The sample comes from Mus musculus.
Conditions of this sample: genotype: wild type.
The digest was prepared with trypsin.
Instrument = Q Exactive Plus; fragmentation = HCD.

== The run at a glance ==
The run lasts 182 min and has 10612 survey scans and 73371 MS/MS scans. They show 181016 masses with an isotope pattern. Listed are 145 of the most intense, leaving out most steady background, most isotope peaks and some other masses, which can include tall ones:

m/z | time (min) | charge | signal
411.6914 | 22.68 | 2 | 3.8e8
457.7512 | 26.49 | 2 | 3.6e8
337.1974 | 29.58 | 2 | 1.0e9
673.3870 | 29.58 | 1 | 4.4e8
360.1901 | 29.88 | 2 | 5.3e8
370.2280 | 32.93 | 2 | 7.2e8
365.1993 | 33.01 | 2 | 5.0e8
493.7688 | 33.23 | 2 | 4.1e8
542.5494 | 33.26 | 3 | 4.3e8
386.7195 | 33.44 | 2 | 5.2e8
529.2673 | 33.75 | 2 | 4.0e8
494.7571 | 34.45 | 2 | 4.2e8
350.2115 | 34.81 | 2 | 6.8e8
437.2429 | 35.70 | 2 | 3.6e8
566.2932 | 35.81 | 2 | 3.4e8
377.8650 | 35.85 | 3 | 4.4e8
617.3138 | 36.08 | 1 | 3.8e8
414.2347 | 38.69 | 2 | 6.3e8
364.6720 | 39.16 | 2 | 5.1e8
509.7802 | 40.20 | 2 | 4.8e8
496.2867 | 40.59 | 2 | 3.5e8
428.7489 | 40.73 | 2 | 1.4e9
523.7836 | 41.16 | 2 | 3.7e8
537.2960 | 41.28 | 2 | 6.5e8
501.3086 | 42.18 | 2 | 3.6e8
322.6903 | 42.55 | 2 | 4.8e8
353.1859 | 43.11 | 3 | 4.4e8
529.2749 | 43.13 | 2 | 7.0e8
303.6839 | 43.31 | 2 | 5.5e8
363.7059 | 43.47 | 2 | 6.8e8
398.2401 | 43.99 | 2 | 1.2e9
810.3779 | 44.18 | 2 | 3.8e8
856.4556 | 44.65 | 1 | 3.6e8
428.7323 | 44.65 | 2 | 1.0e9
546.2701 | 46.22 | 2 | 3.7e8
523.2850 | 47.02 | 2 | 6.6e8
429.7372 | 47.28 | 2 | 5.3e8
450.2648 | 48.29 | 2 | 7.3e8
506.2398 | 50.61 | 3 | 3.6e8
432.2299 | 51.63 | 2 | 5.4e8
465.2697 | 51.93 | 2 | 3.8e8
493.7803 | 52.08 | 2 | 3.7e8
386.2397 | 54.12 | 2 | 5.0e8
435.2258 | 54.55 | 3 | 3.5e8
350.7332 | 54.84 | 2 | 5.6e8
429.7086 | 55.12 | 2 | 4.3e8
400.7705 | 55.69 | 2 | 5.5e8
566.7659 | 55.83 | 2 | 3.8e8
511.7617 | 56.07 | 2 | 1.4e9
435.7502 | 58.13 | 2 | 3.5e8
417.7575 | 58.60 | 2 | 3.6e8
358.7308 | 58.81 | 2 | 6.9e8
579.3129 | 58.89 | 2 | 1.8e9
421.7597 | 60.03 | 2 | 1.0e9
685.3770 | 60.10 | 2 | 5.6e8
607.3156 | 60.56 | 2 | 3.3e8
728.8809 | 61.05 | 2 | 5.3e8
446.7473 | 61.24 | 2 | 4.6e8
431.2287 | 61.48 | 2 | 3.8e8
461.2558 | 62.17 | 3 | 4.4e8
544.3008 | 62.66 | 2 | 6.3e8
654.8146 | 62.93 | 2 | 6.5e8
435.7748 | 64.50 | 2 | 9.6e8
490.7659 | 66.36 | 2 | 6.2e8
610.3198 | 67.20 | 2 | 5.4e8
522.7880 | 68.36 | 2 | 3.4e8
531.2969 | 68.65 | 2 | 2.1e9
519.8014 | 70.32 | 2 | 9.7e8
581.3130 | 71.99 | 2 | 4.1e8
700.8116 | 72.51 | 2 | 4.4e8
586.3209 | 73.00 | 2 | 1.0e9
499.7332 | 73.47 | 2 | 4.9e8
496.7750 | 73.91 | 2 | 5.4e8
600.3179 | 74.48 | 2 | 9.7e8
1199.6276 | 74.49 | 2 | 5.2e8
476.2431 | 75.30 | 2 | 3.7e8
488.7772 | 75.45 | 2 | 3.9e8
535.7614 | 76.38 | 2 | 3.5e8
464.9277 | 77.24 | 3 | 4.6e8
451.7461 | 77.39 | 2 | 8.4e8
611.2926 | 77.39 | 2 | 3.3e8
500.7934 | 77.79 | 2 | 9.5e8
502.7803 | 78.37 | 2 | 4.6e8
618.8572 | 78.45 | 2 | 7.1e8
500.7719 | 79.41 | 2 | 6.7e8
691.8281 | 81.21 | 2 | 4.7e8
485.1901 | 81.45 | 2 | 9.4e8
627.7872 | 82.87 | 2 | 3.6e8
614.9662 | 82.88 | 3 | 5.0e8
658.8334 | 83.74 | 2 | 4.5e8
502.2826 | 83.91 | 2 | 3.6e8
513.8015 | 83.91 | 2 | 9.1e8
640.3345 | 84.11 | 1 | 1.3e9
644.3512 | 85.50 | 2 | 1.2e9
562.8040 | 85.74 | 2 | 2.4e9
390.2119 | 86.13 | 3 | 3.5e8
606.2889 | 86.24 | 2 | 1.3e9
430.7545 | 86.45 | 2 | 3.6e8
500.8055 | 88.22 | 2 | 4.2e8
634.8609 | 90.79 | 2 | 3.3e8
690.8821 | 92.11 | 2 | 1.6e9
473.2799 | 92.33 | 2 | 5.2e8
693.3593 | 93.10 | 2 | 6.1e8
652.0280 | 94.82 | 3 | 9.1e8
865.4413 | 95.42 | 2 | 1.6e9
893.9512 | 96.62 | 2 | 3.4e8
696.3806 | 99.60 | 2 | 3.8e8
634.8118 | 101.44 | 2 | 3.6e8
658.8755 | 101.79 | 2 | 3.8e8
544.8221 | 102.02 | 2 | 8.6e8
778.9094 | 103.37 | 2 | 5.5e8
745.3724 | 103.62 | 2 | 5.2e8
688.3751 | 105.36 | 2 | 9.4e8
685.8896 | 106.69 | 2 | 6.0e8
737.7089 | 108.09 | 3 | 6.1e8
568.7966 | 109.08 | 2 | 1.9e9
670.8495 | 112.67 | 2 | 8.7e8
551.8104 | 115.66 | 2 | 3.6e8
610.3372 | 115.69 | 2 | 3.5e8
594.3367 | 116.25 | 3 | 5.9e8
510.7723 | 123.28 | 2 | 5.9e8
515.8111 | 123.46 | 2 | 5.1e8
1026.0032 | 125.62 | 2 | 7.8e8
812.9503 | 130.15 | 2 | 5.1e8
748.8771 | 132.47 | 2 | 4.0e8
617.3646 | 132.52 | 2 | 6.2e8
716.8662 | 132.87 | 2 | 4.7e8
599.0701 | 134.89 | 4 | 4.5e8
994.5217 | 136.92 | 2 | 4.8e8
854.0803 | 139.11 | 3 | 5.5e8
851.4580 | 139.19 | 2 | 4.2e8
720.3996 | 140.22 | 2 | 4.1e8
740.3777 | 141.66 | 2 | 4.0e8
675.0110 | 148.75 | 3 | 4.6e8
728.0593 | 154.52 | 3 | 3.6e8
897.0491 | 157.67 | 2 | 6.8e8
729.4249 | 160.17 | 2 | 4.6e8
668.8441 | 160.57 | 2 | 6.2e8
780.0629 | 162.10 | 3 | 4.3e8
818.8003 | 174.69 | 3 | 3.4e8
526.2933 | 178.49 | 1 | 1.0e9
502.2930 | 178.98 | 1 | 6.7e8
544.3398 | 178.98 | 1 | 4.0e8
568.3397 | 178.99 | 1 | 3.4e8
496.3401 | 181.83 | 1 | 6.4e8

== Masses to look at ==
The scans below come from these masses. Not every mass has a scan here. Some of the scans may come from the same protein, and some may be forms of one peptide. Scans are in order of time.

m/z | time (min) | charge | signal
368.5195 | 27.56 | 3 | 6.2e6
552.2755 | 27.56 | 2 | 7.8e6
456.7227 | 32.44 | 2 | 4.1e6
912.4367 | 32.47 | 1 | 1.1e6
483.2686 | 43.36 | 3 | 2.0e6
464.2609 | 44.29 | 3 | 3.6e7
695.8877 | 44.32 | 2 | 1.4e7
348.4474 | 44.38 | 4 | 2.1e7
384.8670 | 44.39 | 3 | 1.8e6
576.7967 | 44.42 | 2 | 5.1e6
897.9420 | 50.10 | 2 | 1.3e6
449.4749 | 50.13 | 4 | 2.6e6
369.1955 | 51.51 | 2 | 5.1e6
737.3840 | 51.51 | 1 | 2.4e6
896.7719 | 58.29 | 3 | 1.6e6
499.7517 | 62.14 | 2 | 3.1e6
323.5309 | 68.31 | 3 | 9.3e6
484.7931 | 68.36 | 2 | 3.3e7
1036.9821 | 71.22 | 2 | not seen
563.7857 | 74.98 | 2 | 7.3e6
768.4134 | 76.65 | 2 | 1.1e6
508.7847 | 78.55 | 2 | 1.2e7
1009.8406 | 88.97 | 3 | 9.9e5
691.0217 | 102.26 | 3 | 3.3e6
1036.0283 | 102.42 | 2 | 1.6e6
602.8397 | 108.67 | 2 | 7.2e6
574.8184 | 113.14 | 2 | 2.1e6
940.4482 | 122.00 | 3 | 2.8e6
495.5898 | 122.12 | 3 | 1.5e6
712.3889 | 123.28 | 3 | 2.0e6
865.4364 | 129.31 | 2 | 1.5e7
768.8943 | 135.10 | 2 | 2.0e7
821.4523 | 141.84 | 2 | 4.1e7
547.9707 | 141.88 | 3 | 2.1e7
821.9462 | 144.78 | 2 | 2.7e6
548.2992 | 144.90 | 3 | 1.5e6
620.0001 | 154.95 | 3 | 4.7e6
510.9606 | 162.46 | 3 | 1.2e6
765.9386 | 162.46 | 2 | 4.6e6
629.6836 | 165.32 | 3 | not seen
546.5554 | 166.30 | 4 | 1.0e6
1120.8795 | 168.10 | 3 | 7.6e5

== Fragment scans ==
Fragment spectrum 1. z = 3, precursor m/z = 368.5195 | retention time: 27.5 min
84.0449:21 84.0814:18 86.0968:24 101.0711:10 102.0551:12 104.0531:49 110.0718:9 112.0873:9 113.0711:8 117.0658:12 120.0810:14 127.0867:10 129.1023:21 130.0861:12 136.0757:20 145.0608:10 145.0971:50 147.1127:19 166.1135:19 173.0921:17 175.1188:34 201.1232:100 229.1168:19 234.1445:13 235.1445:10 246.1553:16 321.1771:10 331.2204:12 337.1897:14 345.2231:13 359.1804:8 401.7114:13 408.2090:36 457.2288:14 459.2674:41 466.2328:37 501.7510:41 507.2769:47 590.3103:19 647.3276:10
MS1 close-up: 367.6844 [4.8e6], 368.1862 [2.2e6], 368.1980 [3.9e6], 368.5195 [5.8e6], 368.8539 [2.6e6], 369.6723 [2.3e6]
ID: TAEENLDRR
Probability correct: 99%
Fragment annotation: 175.1188: y1 +R | 331.2204: y2 +R | 166.1135: y2(2+) | 337.1897: y5(2+) +NLD | 401.7114: y6(2+) +E | 466.2328: y7(2+) +E | 501.7510: y8(2+) +A | 173.0921: b2 +TA | 457.2288: y7-H2O(2+) | 145.0971: a2 | 84.0449: E-H2O immonium | 86.0968: L/I immonium | 102.0551: E immonium | 112.0873: R-NH3 immonium

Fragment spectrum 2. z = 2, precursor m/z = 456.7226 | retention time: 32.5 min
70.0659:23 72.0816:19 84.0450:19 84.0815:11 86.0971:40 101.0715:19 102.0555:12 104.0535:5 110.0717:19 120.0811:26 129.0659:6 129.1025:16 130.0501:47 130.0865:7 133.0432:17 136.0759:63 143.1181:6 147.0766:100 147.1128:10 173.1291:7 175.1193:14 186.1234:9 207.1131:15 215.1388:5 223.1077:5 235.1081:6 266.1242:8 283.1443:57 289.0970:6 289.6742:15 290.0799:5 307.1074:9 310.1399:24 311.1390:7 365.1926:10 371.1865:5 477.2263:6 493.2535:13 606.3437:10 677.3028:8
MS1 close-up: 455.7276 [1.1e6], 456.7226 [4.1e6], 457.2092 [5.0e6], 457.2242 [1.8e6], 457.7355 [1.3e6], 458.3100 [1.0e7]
ID: GAVHQLC[Carbamidomethyl]Q
Probability correct: 99%
Fragment annotation: 147.0766: y1 +Q | 307.1074: y2 +C[Carbamidomethyl] | 129.0659: b2 +GA | 365.1926: b4 +VH | 493.2535: b5 +Q | 130.0501: y1-NH3 | 289.0970: y2-H2O | 290.0799: y2-NH3 | 101.0715: a2 | 266.1242: int HQ | 72.0816: V immonium | 84.0450: Q-NH3 immonium | 86.0971: L/I immonium | 110.0717: H immonium | 133.0432: C(cam) immonium

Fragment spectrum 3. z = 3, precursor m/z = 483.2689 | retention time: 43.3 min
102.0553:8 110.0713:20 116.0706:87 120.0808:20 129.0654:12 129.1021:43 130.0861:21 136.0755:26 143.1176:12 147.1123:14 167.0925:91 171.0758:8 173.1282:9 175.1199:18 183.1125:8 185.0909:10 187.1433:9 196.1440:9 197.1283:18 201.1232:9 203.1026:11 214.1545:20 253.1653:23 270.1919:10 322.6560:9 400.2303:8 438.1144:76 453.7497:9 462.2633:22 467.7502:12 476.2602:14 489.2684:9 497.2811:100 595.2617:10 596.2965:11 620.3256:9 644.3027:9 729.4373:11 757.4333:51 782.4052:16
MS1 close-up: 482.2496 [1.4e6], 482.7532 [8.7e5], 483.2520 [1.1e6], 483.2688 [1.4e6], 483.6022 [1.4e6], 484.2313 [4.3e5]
ID: LRPLYNH[Carbamidomethyl]PAGPR
Probability correct: 40%
Runners-up: anything else (confidence 60%)
Fragment annotation: 175.1199: y1 +R | 400.2303: y4 +AGP | 497.2811: y5 +P | 270.1919: b2 +LR | 757.4333: b6 | 476.2602: b7(2+) +H[Carbamidomethyl] | 253.1653: b2-NH3 | 467.7502: b7-NH3(2+) | 729.4373: a6 | 110.0713: H immonium | 136.0755: Y immonium

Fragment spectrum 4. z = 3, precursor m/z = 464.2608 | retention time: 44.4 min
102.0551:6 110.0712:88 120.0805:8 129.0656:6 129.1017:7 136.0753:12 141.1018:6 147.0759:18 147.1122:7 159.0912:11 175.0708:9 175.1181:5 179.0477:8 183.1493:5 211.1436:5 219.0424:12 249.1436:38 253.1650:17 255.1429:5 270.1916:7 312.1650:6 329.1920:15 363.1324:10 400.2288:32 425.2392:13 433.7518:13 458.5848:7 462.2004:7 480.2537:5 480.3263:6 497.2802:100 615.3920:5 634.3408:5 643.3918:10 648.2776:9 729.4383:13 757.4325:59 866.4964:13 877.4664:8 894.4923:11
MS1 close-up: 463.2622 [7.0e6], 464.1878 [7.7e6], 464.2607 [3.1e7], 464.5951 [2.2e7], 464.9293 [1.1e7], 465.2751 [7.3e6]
ID: LRPLYNHPAGPR
Probability correct: 99%
Fragment annotation: 175.1181: y1 +R | 329.1920: y3 +GP | 400.2288: y4 +A | 497.2802: y5 +P | 249.1436: y5(2+) | 634.3408: y6 +H | 270.1916: b2 +LR | 480.3263: b4 +PL | 643.3918: b5 +Y | 757.4325: b6 +N | 894.4923: b7 +H | 255.1429: y2-NH3 | 312.1650: y3-NH3 | 480.2537: y5-NH3 | 253.1650: b2-NH3 | 877.4664: b7-NH3 | 615.3920: a5 | 729.4383: a6 | 866.4964: a7 | 458.5848: prec-NH3(3+) | 129.0656: int AG | 183.1493: int PL-CO | 211.1436: int PL | 110.0712: H immonium | 136.0753: Y immonium

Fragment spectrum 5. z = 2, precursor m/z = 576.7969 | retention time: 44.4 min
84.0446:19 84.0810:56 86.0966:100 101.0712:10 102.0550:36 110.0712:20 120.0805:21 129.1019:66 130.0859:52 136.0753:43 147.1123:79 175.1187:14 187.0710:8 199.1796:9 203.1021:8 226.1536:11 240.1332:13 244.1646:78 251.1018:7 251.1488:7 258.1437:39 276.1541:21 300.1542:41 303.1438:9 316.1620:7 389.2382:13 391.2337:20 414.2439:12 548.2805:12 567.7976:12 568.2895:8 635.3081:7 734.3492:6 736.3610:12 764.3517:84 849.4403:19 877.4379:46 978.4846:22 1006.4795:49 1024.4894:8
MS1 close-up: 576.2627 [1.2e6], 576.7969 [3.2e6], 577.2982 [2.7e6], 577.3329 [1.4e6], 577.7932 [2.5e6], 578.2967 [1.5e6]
ID: YRVESELEK
Probability correct: 99%
Fragment annotation: 147.1123: y1 +K | 276.1541: y2 +E | 389.2382: y3 +L | 734.3492: y6 +ESE | 548.2805: b4 | 635.3081: b5 +S | 764.3517: b6 +E | 877.4379: b7 +L | 1006.4795: b8 +E | 129.1019: y1-H2O | 130.0859: y1-NH3 | 258.1437: y2-H2O | 303.1438: b2-NH3 | 736.3610: a6 | 849.4403: a7 | 978.4846: a8 | 84.0446: E-H2O immonium | 84.0810: K-NH3 immonium | 86.0966: L/I immonium | 102.0550: E immonium | 136.0753: Y immonium

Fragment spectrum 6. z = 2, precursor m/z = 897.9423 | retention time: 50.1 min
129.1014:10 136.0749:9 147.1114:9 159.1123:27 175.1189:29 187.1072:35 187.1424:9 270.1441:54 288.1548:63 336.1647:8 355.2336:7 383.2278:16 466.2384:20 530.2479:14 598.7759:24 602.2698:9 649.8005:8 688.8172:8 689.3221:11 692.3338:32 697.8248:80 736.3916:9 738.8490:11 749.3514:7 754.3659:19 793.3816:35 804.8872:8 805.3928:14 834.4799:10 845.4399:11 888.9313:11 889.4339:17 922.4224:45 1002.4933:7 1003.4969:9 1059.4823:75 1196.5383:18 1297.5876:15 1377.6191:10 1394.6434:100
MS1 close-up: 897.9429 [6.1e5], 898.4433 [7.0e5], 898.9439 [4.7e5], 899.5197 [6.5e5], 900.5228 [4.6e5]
ID: SVTLPTHHETPEYQR
Probability correct: 99%
Fragment annotation: 175.1189: y1 +R | 466.2384: y3 +YQ | 692.3338: y5 +PE | 793.3816: y6 +T | 922.4224: y7 +E | 1059.4823: y8 +H | 530.2479: y8(2+) | 1196.5383: y9 +H | 598.7759: y9(2+) | 1297.5876: y10 +T | 1394.6434: y11 +P | 697.8248: y11(2+) | 754.3659: y12(2+) +L | 804.8872: y13(2+) +T | 187.1072: b2 +SV | 288.1548: b3 +T | 736.3916: b7 | 1002.4933: b9 +HE | 1377.6191: y11-NH3 | 688.8172: y11-H2O(2+) | 270.1441: b3-H2O | 383.2278: b4-H2O | 159.1123: a2 | 888.9313: prec-H2O(2+) | 889.4339: prec-NH3(2+) | 336.1647: int PTH | 602.2698: int PTHHE | 136.0749: Y immonium | 689.3221: y11-H2O(2+)+i | 805.3928: y13(2+)+i

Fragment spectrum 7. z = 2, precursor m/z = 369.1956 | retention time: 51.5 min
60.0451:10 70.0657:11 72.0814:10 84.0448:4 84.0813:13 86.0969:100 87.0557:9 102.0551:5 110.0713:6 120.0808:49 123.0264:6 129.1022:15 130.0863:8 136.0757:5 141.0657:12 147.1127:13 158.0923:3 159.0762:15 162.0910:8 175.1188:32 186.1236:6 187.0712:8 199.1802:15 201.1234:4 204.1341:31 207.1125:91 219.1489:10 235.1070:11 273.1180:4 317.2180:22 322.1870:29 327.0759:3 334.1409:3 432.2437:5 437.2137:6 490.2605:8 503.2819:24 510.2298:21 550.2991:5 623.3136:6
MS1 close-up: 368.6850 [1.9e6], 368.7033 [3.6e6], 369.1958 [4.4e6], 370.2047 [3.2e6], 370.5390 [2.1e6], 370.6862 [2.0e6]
ID: SFADIGK
Probability correct: 98%
Fragment annotation: 147.1127: y1 +K | 204.1341: y2 +G | 317.2180: y3 +I | 432.2437: y4 +D | 503.2819: y5 +A | 235.1070: b2 +SF | 129.1022: y1-H2O | 130.0863: y1-NH3 | 186.1236: y2-H2O | 60.0451: a1 | 207.1125: a2 | 159.0762: int AD-CO | 187.0712: int AD | 334.1409: int FAD | 84.0813: K-NH3 immonium | 86.0969: L/I immonium | 120.0808: F immonium

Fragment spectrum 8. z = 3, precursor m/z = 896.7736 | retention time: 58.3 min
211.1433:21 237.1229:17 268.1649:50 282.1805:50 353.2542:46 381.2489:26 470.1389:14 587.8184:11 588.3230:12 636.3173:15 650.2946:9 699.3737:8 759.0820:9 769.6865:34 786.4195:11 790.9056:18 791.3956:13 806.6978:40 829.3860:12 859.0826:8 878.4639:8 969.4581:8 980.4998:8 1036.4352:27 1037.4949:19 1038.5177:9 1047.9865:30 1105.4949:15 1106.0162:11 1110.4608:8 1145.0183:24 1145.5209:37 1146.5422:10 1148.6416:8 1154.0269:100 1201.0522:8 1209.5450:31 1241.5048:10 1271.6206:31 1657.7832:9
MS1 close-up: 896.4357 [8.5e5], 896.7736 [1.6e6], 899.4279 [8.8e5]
ID: IPAVPN[Deamidated]GTAAHGEAEPHGGHSGPELQR at M+1
Probability correct: 90%
Fragment annotation: 699.3737: y6 | 786.4195: y7 +S | 980.4998: y9 +GH | 1037.4949: y10 +G | 1271.6206: y12 +PH | 636.3173: y12(2+) | 1657.7832: y16 | 829.3860: y16(2+) | 1047.9865: y21(2+) | 1105.4949: y22(2+) +N[Deamidated] | 1154.0269: y23(2+) +P | 211.1433: b2 +IP | 282.1805: b3 +A | 381.2489: b4 +V | 1145.0183: y23-H2O(2+) | 1145.5209: y23-NH3(2+) | 353.2542: a4 | 268.1649: int PAV

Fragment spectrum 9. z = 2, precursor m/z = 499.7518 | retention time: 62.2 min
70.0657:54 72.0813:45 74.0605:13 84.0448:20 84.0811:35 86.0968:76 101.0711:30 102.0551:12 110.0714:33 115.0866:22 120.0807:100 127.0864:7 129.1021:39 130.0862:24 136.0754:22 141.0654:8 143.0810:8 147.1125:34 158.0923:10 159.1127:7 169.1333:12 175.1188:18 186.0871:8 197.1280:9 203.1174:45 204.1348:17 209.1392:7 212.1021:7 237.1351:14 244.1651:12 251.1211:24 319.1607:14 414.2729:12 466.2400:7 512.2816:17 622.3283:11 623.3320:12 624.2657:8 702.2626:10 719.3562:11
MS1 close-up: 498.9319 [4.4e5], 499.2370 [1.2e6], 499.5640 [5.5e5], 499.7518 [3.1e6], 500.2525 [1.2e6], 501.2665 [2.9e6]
ID: [Gln->pyro-Glu]-QEFVHVEK
Probability correct: 90%
Fragment annotation: 147.1125: y1 +K | 512.2816: y4 +HVE | 624.2657: b5 | 129.1021: y1-H2O | 130.0862: y1-NH3 | 84.0448: a1 | 72.0813: V immonium | 84.0811: K-NH3 immonium | 101.0711: Q immonium | 102.0551: E immonium | 110.0714: H immonium | 120.0807: F immonium

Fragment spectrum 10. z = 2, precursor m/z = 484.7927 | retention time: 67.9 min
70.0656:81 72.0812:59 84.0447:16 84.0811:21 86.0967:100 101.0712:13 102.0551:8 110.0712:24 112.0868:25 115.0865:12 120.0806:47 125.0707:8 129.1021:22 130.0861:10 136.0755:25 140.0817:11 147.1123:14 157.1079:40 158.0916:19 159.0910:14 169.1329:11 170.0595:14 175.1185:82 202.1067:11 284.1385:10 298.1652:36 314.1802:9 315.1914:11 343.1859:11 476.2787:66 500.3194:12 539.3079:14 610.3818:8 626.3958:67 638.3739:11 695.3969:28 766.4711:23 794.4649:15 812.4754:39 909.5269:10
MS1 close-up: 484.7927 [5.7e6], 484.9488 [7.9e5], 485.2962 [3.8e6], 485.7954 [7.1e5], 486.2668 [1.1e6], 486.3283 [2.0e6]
ID: RWPVVGVR
Probability correct: 99%
Fragment annotation: 175.1185: y1 +R | 626.3958: y6 | 812.4754: y7 +W | 343.1859: b2 +RW | 539.3079: b4 +PV | 638.3739: b5 +V | 695.3969: b6 +G | 794.4649: b7 +V | 157.1079: y1-H2O | 158.0916: y1-NH3 | 314.1802: y3-NH3 | 315.1914: a2 | 610.3818: a5 | 766.4711: a7 | 476.2787: prec-NH3(2+) | 284.1385: int WP | 70.0656: P immonium | 72.0812: V immonium | 112.0868: R-NH3 immonium | 159.0910: W immonium

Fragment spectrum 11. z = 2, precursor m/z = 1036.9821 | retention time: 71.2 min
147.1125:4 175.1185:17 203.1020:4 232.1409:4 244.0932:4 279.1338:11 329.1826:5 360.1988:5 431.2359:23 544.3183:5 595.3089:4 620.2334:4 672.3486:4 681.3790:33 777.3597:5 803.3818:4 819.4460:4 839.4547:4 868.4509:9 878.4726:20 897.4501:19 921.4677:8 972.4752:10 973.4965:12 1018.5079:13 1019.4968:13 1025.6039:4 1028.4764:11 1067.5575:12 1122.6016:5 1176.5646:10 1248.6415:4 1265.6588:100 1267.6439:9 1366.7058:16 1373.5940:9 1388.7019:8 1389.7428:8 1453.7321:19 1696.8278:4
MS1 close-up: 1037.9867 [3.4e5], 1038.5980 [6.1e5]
ID: SASMNESTPTGITDHIAQGR
Probability correct: 99%
Fragment annotation: 175.1185: y1 +R | 232.1409: y2 +G | 360.1988: y3 +Q | 431.2359: y4 +A | 544.3183: y5 +I | 681.3790: y6 +H | 897.4501: y8 +TD | 1067.5575: y10 +GI | 1265.6588: y12 +PT | 1366.7058: y13 +T | 1453.7321: y14 +S | 1696.8278: y16 +NE | 620.2334: b6 | 1248.6415: y12-NH3 | 1028.4764: prec-NH3(2+) | 244.0932: int NE

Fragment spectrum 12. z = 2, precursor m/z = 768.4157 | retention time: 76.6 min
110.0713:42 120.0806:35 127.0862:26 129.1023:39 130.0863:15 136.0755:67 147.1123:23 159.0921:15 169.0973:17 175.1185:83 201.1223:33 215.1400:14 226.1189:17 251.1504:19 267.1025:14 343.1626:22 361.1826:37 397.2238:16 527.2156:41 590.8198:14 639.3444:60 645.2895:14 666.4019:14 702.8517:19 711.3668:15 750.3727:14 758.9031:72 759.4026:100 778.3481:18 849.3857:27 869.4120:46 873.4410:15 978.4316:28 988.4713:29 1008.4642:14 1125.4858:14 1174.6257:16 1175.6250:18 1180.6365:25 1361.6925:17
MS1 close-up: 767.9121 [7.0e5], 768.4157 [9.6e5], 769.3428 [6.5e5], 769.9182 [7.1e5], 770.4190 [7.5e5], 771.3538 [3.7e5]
ID: LPWIRPQPGEGER at M+1
Probability correct: 60%
Runners-up: anything else (confidence 40%)
Fragment annotation: 175.1185: y1 +R | 361.1826: y3 +GE | 869.4120: y8 | 711.3668: y12(2+) | 397.2238: b3 +LPW | 666.4019: b5 +IR | 1174.6257: b10 | 702.8517: y12-NH3(2+) | 758.9031: prec-H2O(2+) | 759.4026: prec-NH3(2+) | 159.0921: W immonium | 1175.6250: b10+i

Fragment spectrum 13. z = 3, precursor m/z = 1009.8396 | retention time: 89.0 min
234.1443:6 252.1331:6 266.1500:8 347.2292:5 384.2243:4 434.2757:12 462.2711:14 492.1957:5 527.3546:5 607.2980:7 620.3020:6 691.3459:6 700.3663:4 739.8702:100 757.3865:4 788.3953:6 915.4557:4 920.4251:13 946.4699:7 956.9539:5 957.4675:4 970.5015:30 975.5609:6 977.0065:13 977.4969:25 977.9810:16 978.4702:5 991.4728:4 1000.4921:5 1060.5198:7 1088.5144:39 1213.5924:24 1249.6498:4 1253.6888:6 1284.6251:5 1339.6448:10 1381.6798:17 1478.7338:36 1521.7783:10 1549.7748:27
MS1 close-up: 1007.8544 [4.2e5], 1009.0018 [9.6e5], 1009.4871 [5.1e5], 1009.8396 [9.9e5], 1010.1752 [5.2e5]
ID: HYPAPEGPAPAPPGPLPPAPNSGTGPSGVAGGR
Probability correct: 90%
Fragment annotation: 700.3663: y8 | 757.3865: y9 +G | 915.4557: y11 +GT | 1213.5924: y14 +PNS | 607.2980: y14(2+) | 1284.6251: y15 +A | 1381.6798: y16 +P | 691.3459: y16(2+) | 1478.7338: y17 +P | 739.8702: y17(2+) | 970.5015: y22(2+) | 920.4251: b9 | 1088.5144: b11 +PA | 1339.6448: b14 +PPG | 1549.7748: b16 +PL | 1060.5198: a11 | 1521.7783: a16 | 252.1331: int PPG | 266.1500: int PAP | 462.2711: int PPGPL

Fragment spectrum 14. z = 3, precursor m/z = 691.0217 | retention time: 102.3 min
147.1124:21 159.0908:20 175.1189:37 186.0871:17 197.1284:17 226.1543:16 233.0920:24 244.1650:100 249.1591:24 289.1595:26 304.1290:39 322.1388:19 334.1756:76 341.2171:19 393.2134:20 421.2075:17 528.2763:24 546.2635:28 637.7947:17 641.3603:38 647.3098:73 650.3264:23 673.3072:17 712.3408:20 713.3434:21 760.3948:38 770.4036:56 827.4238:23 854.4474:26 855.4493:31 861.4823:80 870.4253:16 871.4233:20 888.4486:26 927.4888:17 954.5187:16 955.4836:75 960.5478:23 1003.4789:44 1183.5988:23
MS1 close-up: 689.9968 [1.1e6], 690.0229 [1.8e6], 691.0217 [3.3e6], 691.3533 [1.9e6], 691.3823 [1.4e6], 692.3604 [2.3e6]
ID: RIEELEGQLDQLTQENR
Probability correct: 99%
Fragment annotation: 175.1189: y1 +R | 289.1595: y2 +N | 546.2635: y4 +QE | 647.3098: y5 +T | 760.3948: y6 +L | 888.4486: y7 +Q | 1003.4789: y8 +D | 528.2763: b4 | 641.3603: b5 +L | 770.4036: b6 +E | 827.4238: b7 +G | 955.4836: b8 +Q | 1183.5988: b10 +LD | 871.4233: y7-NH3 | 927.4888: a8 | 186.0871: int GQ

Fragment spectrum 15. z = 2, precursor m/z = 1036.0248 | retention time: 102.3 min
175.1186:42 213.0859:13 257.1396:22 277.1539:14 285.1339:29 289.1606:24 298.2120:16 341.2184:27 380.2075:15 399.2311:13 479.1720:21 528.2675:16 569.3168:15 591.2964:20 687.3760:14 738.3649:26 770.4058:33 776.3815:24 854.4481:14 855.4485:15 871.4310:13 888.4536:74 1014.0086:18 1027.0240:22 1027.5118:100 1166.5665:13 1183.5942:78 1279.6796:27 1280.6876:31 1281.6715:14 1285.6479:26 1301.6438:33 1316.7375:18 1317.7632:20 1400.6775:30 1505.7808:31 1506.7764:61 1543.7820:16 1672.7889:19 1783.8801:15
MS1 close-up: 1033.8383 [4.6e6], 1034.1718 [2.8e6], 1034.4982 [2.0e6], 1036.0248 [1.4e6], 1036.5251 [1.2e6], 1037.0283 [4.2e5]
The same neutral mass as scan 14, at another charge and at about the same time. Shared peaks include that scan's b4, b6, b10, y1, y2 and y7.
ID: RIEELEGQLDQLTQENR
Probability correct: 90%
Fragment annotation: 175.1186: y1 +R | 289.1606: y2 +N | 888.4536: y7 | 1301.6438: y11 | 1543.7820: y13 +LE | 1672.7889: y14 +E | 399.2311: b3 +RIE | 528.2675: b4 +E | 770.4058: b6 +LE | 1183.5942: b10 | 871.4310: y7-NH3 | 1166.5665: b10-NH3 | 1027.0240: prec-H2O(2+) | 1027.5118: prec-NH3(2+)

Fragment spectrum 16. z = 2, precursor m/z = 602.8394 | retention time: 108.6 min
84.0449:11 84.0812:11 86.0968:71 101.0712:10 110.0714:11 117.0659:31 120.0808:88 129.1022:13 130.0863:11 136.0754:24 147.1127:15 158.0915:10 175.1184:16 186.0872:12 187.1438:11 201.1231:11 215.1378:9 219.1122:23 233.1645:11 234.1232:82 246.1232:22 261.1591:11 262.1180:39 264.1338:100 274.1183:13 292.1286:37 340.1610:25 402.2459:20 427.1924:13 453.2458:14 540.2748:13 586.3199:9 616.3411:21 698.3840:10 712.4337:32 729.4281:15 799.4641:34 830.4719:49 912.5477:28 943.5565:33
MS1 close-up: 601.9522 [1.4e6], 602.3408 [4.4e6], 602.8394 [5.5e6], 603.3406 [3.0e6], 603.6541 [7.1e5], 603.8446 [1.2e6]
ID: [Carbamidomethyl]-GFITIVDVQR
Probability correct: 65%
Runners-up: anything else (confidence 35%)
Fragment annotation: 175.1184: y1 +R | 402.2459: y3 +VQ | 616.3411: y5 +VD | 729.4281: y6 +I | 830.4719: y7 +T | 943.5565: y8 +I | 262.1180: b2 +[Carbamidomethyl]-GF | 158.0915: y1-NH3 | 234.1232: a2 | 187.1438: int IT-CO | 215.1378: int IT | 233.1645: int FI-CO | 261.1591: int FI | 84.0449: Q-NH3 immonium | 86.0968: L/I immonium | 101.0712: Q immonium | 120.0808: F immonium

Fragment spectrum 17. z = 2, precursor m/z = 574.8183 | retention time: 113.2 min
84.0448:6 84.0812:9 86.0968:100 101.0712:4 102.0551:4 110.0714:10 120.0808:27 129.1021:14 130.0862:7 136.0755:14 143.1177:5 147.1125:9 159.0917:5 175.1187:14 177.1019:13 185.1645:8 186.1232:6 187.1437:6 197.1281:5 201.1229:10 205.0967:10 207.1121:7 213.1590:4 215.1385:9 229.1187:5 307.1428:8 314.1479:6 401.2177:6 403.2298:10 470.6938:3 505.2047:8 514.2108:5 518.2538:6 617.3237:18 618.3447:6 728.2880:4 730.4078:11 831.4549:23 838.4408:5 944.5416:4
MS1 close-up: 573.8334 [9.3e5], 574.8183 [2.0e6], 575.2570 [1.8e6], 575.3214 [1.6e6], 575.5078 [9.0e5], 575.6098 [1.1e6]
ID: GFITIVDVQ[Deamidated]R
Probability correct: 98%
Fragment annotation: 175.1187: y1 +R | 403.2298: y3 +VQ[Deamidated] | 518.2538: y4 +D | 617.3237: y5 +V | 730.4078: y6 +I | 831.4549: y7 +T | 944.5416: y8 +I | 205.0967: b2 +GF | 401.2177: b4-H2O | 177.1019: a2 | 185.1645: int IV-CO | 187.1437: int IT-CO | 197.1281: int IT-H2O | 201.1229: int VQ[Deamidated]-CO | 213.1590: int IV | 215.1385: int IT | 229.1187: int VQ[Deamidated] | 86.0968: L/I immonium | 120.0808: F immonium

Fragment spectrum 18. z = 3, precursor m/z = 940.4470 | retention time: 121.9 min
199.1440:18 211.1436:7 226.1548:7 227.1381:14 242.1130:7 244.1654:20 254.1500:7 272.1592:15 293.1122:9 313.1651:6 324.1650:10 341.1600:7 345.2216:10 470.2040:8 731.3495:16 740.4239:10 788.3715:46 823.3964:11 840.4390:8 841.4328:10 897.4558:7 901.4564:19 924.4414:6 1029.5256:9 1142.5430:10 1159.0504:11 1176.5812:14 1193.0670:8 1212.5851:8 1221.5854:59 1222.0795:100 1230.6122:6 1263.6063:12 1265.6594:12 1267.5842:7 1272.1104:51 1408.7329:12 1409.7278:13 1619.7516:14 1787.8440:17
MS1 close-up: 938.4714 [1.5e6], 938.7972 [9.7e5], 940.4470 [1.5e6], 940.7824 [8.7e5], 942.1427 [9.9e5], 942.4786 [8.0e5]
ID: YEPIPFSASMNESTPTGITDHIAQGR
Probability correct: 60%
Runners-up: anything else (confidence 40%)
Fragment annotation: 897.4558: y8 | 1265.6594: y12 | 1159.0504: y22(2+) | 293.1122: b2 +YE | 1221.5854: b23-H2O(2+) | 1222.0795: b23-NH3(2+) | 254.1500: int TGI-H2O | 272.1592: int TGI

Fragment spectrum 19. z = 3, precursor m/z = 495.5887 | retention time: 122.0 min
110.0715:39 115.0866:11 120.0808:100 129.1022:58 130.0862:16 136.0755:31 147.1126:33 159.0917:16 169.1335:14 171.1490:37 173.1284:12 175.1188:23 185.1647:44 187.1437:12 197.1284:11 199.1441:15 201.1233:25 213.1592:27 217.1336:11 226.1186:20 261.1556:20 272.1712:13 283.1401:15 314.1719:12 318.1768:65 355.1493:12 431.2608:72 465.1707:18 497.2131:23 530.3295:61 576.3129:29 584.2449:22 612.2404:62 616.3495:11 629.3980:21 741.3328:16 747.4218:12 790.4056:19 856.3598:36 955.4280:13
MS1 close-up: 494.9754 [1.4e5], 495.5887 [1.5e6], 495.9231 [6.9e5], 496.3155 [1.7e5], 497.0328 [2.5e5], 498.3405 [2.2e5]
ID: DPDHFPFVVLGNK
Probability correct: 99%
Fragment annotation: 147.1126: y1 +K | 261.1556: y2 +N | 318.1768: y3 +G | 431.2608: y4 +L | 530.3295: y5 +V | 629.3980: y6 +V | 465.1707: b4 | 612.2404: b5 +F | 355.1493: b6(2+) +P | 856.3598: b7 +F | 955.4280: b8 +V | 129.1022: y1-H2O | 130.0862: y1-NH3 | 584.2449: a5 | 171.1490: int VV-CO | 185.1647: int VL-CO | 199.1441: int VV | 213.1592: int VL | 497.2131: int PDHF | 741.3328: int PDHFPF | 110.0715: H immonium | 120.0808: F immonium

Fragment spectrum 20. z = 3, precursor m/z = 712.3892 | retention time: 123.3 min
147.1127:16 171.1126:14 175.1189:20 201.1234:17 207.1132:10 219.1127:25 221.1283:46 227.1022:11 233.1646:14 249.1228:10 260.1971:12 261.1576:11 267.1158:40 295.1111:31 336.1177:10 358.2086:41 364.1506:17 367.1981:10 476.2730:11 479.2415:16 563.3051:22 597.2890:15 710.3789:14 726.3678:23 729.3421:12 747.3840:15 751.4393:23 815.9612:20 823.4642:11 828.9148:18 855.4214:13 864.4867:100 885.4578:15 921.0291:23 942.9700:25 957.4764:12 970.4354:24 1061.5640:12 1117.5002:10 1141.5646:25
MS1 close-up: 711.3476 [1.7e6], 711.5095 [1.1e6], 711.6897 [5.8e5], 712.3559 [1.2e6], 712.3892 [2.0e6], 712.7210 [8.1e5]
ID: YMLPEASILVTTRPSTISR
Probability correct: 90%
Fragment annotation: 175.1189: y1 +R | 751.4393: y14(2+) | 815.9612: y15(2+) +E | 864.4867: y16(2+) +P | 921.0291: y17(2+) +L | 295.1111: b2 +YM | 358.2086: y3-NH3 | 267.1158: a2
Another precursor seems to contribute: LGESVQDLSSFDEYSSELK (3+), giving 147.1127: y1 | 171.1126: b2 | 260.1971: y2 | 476.2730: y4 | 563.3051: y5 | 726.3678: y6 | 729.3421: b7 | 970.4354: y8 | 1117.5002: y9

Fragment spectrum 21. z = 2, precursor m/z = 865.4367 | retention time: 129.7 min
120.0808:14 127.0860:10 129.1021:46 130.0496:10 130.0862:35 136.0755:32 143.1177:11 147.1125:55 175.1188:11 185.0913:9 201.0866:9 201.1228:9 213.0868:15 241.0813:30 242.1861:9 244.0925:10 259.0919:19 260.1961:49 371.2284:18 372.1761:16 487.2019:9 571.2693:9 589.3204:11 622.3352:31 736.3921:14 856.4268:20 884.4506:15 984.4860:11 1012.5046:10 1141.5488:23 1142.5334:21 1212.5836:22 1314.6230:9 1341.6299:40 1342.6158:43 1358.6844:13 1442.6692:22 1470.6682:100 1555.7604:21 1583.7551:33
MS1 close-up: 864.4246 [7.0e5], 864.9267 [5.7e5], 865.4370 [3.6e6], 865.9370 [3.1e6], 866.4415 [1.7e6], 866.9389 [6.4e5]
ID: C[Carbamidomethyl]IMVTLQH[Carbamidomethyl]TAEEIK
Probability correct: 75%
Runners-up: anything else (confidence 25%)
Fragment annotation: 147.1125: y1 +K | 260.1961: y2 +I | 589.3204: y5 +AEE | 884.4506: y7 +H[Carbamidomethyl]T | 1012.5046: y8 +Q | 1141.5488: b9 | 1212.5836: b10 +A | 1341.6299: b11 +E | 1470.6682: b12 +E | 1583.7551: b13 +I | 129.1021: y1-H2O | 130.0862: y1-NH3 | 242.1861: y2-H2O | 371.2284: y3-H2O | 1442.6692: a12 | 1555.7604: a13 | 856.4268: prec-H2O(2+) | 201.0866: int AE | 201.1228: int VT | 241.0813: int EE-H2O | 259.0919: int EE | 372.1761: int EEI

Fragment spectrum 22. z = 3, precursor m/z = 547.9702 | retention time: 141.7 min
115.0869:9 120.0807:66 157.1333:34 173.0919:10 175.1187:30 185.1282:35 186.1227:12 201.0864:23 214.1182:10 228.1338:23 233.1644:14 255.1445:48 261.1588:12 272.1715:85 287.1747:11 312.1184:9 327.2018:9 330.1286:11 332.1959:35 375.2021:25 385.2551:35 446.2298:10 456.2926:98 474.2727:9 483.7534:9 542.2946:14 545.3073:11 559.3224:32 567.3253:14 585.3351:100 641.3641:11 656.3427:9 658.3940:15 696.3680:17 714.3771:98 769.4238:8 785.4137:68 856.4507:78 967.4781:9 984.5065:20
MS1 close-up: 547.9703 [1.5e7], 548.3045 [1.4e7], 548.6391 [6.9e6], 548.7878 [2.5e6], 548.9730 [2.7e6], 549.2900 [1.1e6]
ID: LAFLNVQAAEEALPR
Probability correct: 99%
Fragment annotation: 175.1187: y1 +R | 272.1715: y2 +P | 385.2551: y3 +L | 456.2926: y4 +A | 585.3351: y5 +E | 714.3771: y6 +E | 785.4137: y7 +A | 856.4507: y8 +A | 984.5065: y9 +Q | 542.2946: y10(2+) +V | 185.1282: b2 +LA | 332.1959: b3 +F | 559.3224: b5 +LN | 658.3940: b6 +V | 255.1445: y2-NH3 | 567.3253: y5-H2O | 696.3680: y6-H2O | 967.4781: y9-NH3 | 483.7534: y9-H2O(2+) | 641.3641: b6-NH3 | 769.4238: b7-NH3 | 157.1333: a2 | 173.0919: int AE-CO | 186.1227: int NV-CO | 201.0864: int AE | 214.1182: int NV | 228.1338: int LN | 233.1644: int FL-CO | 261.1588: int FL | 312.1184: int AEE-H2O | 327.2018: int LNV | 330.1286: int AEE | 375.2021: int FLN | 474.2727: int FLNV | 120.0807: F immonium

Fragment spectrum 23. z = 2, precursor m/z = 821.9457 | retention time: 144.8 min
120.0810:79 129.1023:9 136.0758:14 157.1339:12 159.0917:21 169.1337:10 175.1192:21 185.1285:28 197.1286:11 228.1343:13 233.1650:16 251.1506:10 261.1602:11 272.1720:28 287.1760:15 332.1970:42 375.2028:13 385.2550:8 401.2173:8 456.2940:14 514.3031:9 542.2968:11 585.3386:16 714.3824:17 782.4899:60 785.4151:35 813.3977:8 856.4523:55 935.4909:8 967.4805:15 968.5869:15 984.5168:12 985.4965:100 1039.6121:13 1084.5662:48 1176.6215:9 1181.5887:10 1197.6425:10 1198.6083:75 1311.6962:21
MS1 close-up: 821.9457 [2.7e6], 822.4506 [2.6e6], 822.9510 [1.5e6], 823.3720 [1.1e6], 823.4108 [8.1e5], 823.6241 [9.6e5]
Relative to scan 22, this peptide measures about 0.99 Da heavier. Shared peaks include that scan's y1, y2, y3, y4, y5, y6, y7 and y8. Shifted by that mass: scan 22's y9 to 985.4965.
ID: LAFLNVQ[Deamidated]AAEEALPR
Probability correct: 99%
Fragment annotation: 175.1192: y1 +R | 272.1720: y2 +P | 385.2550: y3 +L | 456.2940: y4 +A | 585.3386: y5 +E | 714.3824: y6 +E | 785.4151: y7 +A | 856.4523: y8 +A | 985.4965: y9 +Q[Deamidated] | 1084.5662: y10 +V | 1198.6083: y11 +N | 1311.6962: y12 +L | 185.1285: b2 +LA | 332.1970: b3 +F | 967.4805: y9-H2O | 1181.5887: y11-NH3 | 542.2968: b5-NH3 | 157.1339: a2 | 228.1343: int LN | 233.1650: int FL-CO | 261.1602: int FL | 375.2028: int FLN | 120.0810: F immonium

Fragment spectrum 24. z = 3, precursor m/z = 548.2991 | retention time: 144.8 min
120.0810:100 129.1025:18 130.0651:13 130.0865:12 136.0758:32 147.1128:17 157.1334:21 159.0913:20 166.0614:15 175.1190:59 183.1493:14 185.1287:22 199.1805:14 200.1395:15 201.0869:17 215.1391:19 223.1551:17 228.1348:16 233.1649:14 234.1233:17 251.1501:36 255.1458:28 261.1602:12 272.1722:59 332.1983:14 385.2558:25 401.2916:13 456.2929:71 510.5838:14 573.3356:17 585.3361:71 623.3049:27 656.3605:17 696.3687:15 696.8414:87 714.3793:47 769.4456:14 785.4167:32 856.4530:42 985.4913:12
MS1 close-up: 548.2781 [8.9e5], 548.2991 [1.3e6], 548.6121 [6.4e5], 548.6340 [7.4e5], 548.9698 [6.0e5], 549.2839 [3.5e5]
The same neutral mass as scan 23, in a different charge state and at about the same time. Recurring here: scan 23's y2, y3, y4, y5, y6, y7, y8 and y9.
ID: LAFLNVQ[Deamidated]AAEEALPR
Probability correct: 80%
Runners-up: LAFLN[Deamidated]VQAAEEALPR (confidence 15%)
Fragment annotation, assuming the first: 175.1190: y1 +R | 272.1722: y2 +P | 385.2558: y3 +L | 456.2929: y4 +A | 585.3361: y5 +E | 714.3793: y6 +E | 785.4167: y7 +A | 856.4530: y8 +A | 985.4913: y9 +Q[Deamidated] | 185.1287: b2 +LA | 332.1983: b3 +F | 255.1458: y2-NH3 | 696.3687: y6-H2O | 157.1334: a2 | 200.1395: int LN-CO | 201.0869: int Q[Deamidated]A | 228.1348: int LN | 233.1649: int FL-CO | 261.1602: int FL | 120.0810: F immonium

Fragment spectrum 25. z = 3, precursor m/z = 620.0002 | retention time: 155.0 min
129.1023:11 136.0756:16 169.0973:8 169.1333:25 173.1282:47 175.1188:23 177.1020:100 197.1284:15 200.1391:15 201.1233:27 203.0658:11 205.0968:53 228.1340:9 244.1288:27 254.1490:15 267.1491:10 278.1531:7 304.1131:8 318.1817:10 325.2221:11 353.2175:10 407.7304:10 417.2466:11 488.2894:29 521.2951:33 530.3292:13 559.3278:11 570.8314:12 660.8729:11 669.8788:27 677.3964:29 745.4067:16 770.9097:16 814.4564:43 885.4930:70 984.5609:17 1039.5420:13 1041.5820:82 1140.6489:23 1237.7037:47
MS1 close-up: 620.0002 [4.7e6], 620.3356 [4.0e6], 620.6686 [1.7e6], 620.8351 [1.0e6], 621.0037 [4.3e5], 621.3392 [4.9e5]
ID: GFLSDTPVGVAHFILER
Probability correct: 99%
Fragment annotation: 175.1188: y1 +R | 417.2466: y3 +LE | 530.3292: y4 +I | 677.3964: y5 +F | 814.4564: y6 +H | 407.7304: y6(2+) | 885.4930: y7 +A | 984.5609: y8 +V | 1041.5820: y9 +G | 521.2951: y9(2+) | 1140.6489: y10 +V | 570.8314: y10(2+) | 1237.7037: y11 +P | 669.8788: y12(2+) +T | 770.9097: y14(2+) +SD | 205.0968: b2 +GF | 318.1817: b3 +L | 660.8729: y12-H2O(2+) | 177.1020: a2 | 169.1333: int PV-CO | 197.1284: int PV | 203.0658: int SD | 228.1340: int GVA | 254.1490: int PVG | 304.1131: int SDT | 353.2175: int PVGV
Another precursor seems to contribute: TVFFWAPIMK (2+), giving 201.1233: b2 | 278.1531: y2 | 488.2894: y4 | 559.3278: y5 | 745.4067: y6 | 1039.5420: y8

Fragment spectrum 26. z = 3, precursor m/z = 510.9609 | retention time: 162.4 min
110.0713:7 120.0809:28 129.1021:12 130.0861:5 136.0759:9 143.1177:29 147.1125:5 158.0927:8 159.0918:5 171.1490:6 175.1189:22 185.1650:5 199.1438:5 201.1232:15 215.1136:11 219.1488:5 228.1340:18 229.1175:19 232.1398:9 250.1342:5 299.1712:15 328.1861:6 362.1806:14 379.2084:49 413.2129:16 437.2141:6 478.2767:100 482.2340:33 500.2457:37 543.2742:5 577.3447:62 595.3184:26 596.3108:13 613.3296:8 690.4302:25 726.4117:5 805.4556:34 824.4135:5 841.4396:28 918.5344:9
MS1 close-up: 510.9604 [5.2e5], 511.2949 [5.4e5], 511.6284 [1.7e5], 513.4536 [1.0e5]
ID: RHYRIGLNLFNK
Probability correct: 90%
Fragment annotation: 147.1125: y1 +K | 805.4556: y7 | 918.5344: y8 +I | 229.1175: b3(2+) +RHY | 613.3296: b4 +R | 726.4117: b5 +I | 129.1021: y1-H2O | 130.0861: y1-NH3 | 595.3184: b4-H2O | 596.3108: b4-NH3 | 110.0713: H immonium | 120.0809: F immonium | 136.0759: Y immonium

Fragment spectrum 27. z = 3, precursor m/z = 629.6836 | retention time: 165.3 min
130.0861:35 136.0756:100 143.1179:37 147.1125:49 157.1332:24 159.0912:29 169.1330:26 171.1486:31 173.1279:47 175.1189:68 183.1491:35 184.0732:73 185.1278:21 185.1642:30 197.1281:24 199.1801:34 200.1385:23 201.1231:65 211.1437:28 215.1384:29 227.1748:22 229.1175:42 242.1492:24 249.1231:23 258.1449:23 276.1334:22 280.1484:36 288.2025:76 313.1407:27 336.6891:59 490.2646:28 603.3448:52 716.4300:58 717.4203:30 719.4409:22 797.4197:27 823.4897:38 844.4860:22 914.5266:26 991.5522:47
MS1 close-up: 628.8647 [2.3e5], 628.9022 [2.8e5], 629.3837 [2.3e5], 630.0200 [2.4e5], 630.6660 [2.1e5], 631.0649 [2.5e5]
ID: VVNVDAAQVFQLLSDLR
Probability correct: 99%
Fragment annotation: 175.1189: y1 +R | 288.2025: y2 +L | 490.2646: y4 +SD | 603.3448: y5 +L | 716.4300: y6 +L | 844.4860: y7 +Q | 991.5522: y8 +F | 797.4197: b8 | 171.1486: a2

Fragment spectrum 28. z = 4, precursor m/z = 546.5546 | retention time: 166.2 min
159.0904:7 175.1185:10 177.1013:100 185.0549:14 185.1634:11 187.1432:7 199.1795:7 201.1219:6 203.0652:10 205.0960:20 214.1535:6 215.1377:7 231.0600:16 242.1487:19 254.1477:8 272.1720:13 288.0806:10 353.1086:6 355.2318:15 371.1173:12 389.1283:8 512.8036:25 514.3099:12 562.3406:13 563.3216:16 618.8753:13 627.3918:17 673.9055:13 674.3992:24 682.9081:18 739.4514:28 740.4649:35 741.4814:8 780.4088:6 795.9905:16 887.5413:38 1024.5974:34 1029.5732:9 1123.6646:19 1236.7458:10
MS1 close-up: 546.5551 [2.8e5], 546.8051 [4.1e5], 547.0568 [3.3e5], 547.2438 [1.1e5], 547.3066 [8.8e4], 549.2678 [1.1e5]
ID: GFDDGTLLQIVHFLLNKPR
Probability correct: 99%
Fragment annotation: 175.1185: y1 +R | 272.1720: y2 +P | 514.3099: y4 +NK | 627.3918: y5 +L | 740.4649: y6 +L | 887.5413: y7 +F | 1024.5974: y8 +H | 512.8036: y8(2+) | 1123.6646: y9 +V | 562.3406: y9(2+) | 1236.7458: y10 +I | 618.8753: y10(2+) | 682.9081: y11(2+) +Q | 739.4514: y12(2+) +L | 795.9905: y13(2+) +L | 205.0960: b2 +GF | 674.3992: y11-NH3(2+) | 177.1013: a2 | 187.1432: int TL-CO | 203.0652: int DD-CO | 214.1535: int LQ-CO | 215.1377: int TL | 231.0600: int DD | 242.1487: int LQ | 288.0806: int DDG | 355.2318: int LLQ | 389.1283: int DDGT

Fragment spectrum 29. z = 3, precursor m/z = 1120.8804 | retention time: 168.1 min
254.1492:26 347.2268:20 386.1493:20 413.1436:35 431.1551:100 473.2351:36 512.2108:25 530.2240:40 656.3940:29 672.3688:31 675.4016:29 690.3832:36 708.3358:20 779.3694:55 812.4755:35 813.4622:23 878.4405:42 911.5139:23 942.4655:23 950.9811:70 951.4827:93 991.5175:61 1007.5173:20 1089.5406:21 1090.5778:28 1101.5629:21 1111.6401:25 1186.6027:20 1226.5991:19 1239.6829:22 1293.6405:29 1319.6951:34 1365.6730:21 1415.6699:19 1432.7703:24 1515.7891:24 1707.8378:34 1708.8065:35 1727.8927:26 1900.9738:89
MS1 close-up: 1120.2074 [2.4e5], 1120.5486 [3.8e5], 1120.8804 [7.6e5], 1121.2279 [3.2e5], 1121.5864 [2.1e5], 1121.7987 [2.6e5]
ID: EDWVVDNEGLTSLPC[Carbamidomethyl]QFEQSIVHSLQSLK at M+2
Probability correct: 98%
Fragment annotation: 347.2268: y3 +SLK | 675.4016: y6 +SLQ | 812.4755: y7 +H | 911.5139: y8 +V | 1111.6401: y10 +SI | 1239.6829: y11 +Q | 1515.7891: y13 +FE | 1900.9738: y16 +PC[Carbamidomethyl]Q | 950.9811: y16(2+) | 1007.5173: y17(2+) +L | 1101.5629: y19(2+) +TS | 1186.6027: y21(2+) +GL | 1365.6730: y24(2+) +DNE | 431.1551: b3 +EDW | 530.2240: b4 +V | 942.4655: y16-NH3(2+) | 413.1436: b3-H2O | 512.2108: b4-H2O | 386.1493: int PC[Carbamidomethyl]Q | 951.4827: y16(2+)+i

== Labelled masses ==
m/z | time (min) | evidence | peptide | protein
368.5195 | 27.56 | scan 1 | TAEENLDRR | Gpd2
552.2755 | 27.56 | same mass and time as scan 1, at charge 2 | TAEENLDRR | Gpd2
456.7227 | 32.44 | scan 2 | GAVHQLC[Carbamidomethyl]Q | Qdpr
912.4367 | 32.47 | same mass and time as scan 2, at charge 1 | GAVHQLC[Carbamidomethyl]Q | Qdpr
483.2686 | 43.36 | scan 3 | LRPLYNH[Carbamidomethyl]PAGPR (only a guess) | Mpc2, if the peptide is right
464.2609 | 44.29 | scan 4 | LRPLYNHPAGPR | Mpc2
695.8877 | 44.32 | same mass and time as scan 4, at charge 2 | LRPLYNHPAGPR | Mpc2
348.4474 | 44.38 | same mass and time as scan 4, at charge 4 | LRPLYNHPAGPR | Mpc2
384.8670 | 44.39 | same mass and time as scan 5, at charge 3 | YRVESELEK | Iqsec2
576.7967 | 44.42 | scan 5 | YRVESELEK | Iqsec2
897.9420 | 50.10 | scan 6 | SVTLPTHHETPEYQR | Acot11
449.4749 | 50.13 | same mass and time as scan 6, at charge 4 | SVTLPTHHETPEYQR | Acot11
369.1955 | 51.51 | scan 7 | SFADIGK | Slc4a10 (or a close relative)
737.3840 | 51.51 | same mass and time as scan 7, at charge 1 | SFADIGK | Slc4a10 (or a close relative)
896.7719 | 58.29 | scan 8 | IPAVPN[Deamidated]GTAAHGEAEPHGGHSGPELQR at M+1 | Slc4a10
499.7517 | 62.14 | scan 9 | [Gln->pyro-Glu]-QEFVHVEK | Adap1
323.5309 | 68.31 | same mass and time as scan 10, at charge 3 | RWPVVGVR | Gpd2
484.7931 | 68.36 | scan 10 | RWPVVGVR | Gpd2
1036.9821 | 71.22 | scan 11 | SASMNESTPTGITDHIAQGR | a variant or close relative of Ociad1
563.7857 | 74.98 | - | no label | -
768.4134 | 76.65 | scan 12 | LPWIRPQPGEGER at M+1 (uncertain) | Acot11, if the peptide is right
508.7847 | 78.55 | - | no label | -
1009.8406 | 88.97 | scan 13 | HYPAPEGPAPAPPGPLPPAPNSGTGPSGVAGGR | Iqsec2
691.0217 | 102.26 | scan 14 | RIEELEGQLDQLTQENR | Iqsec2
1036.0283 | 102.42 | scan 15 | RIEELEGQLDQLTQENR | Iqsec2
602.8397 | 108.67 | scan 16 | [Carbamidomethyl]-GFITIVDVQR (uncertain) | Gpd2, if the peptide is right
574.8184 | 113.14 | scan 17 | GFITIVDVQ[Deamidated]R | Gpd2
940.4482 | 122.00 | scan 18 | YEPIPFSASMNESTPTGITDHIAQGR (uncertain) | a variant or close relative of Ociad1, if the peptide is right
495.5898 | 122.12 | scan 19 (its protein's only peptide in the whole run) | DPDHFPFVVLGNK | Rab9b (rests on one peptide)
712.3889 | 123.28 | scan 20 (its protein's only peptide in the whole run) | YMLPEASILVTTRPSTISR | Nlrx1 (rests on one peptide)
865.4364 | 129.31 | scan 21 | C[Carbamidomethyl]IMVTLQH[Carbamidomethyl]TAEEIK (uncertain) | Exoc2, if the peptide is right
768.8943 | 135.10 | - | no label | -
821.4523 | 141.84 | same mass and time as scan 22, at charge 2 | LAFLNVQAAEEALPR | Gpd2
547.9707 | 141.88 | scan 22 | LAFLNVQAAEEALPR | Gpd2
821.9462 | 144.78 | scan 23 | LAFLNVQ[Deamidated]AAEEALPR | Gpd2
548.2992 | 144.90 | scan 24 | LAFLNVQ[Deamidated]AAEEALPR (site uncertain) | Gpd2
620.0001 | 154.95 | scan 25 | GFLSDTPVGVAHFILER | Iqsec2
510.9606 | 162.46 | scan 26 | RHYRIGLNLFNK | Iqsec2 (or a close relative)
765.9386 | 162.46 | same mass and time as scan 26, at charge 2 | RHYRIGLNLFNK | Iqsec2 (or a close relative)
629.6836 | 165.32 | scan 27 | VVNVDAAQVFQLLSDLR | Acot11
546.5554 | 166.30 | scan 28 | GFDDGTLLQIVHFLLNKPR | Mrps30
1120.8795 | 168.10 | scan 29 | EDWVVDNEGLTSLPC[Carbamidomethyl]QFEQSIVHSLQSLK at M+2 | Exoc2

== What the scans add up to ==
- Scans 1, 10, 17, 22, 23 and 24: 4 peptides of Glycerol-3-phosphate dehydrogenase, mitochondrial (Gpd2, Q64521). These scans cover residues 518-525, 558-572, 641-650 and 707-715 of its 727 residues. Scan 16 may belong here too.
- Scans 5, 13, 14, 15, 25 and 26: 5 peptides of IQ motif and SEC7 domain-containing protein 2 (Iqsec2, Q5DU25). These scans cover residues 43-59, 637-669, 745-756, 769-785 and 1079-1087 of its 1478 residues. 1 of the peptides could also come from a close relative.
- Scans 6 and 27: 2 peptides of Acyl-coenzyme A thioesterase 11 (Acot11, Q8VHQ9). These scans cover residues 431-447 and 510-524 of its 594 residues. Scan 12 may belong here too.
- Scans 7 and 8: 2 peptides of Sodium-driven chloride bicarbonate exchanger (Slc4a10, Q5DTL9). These scans cover residues 238-244 and 452-478 of its 1118 residues. 1 of the peptides could also come from a close relative.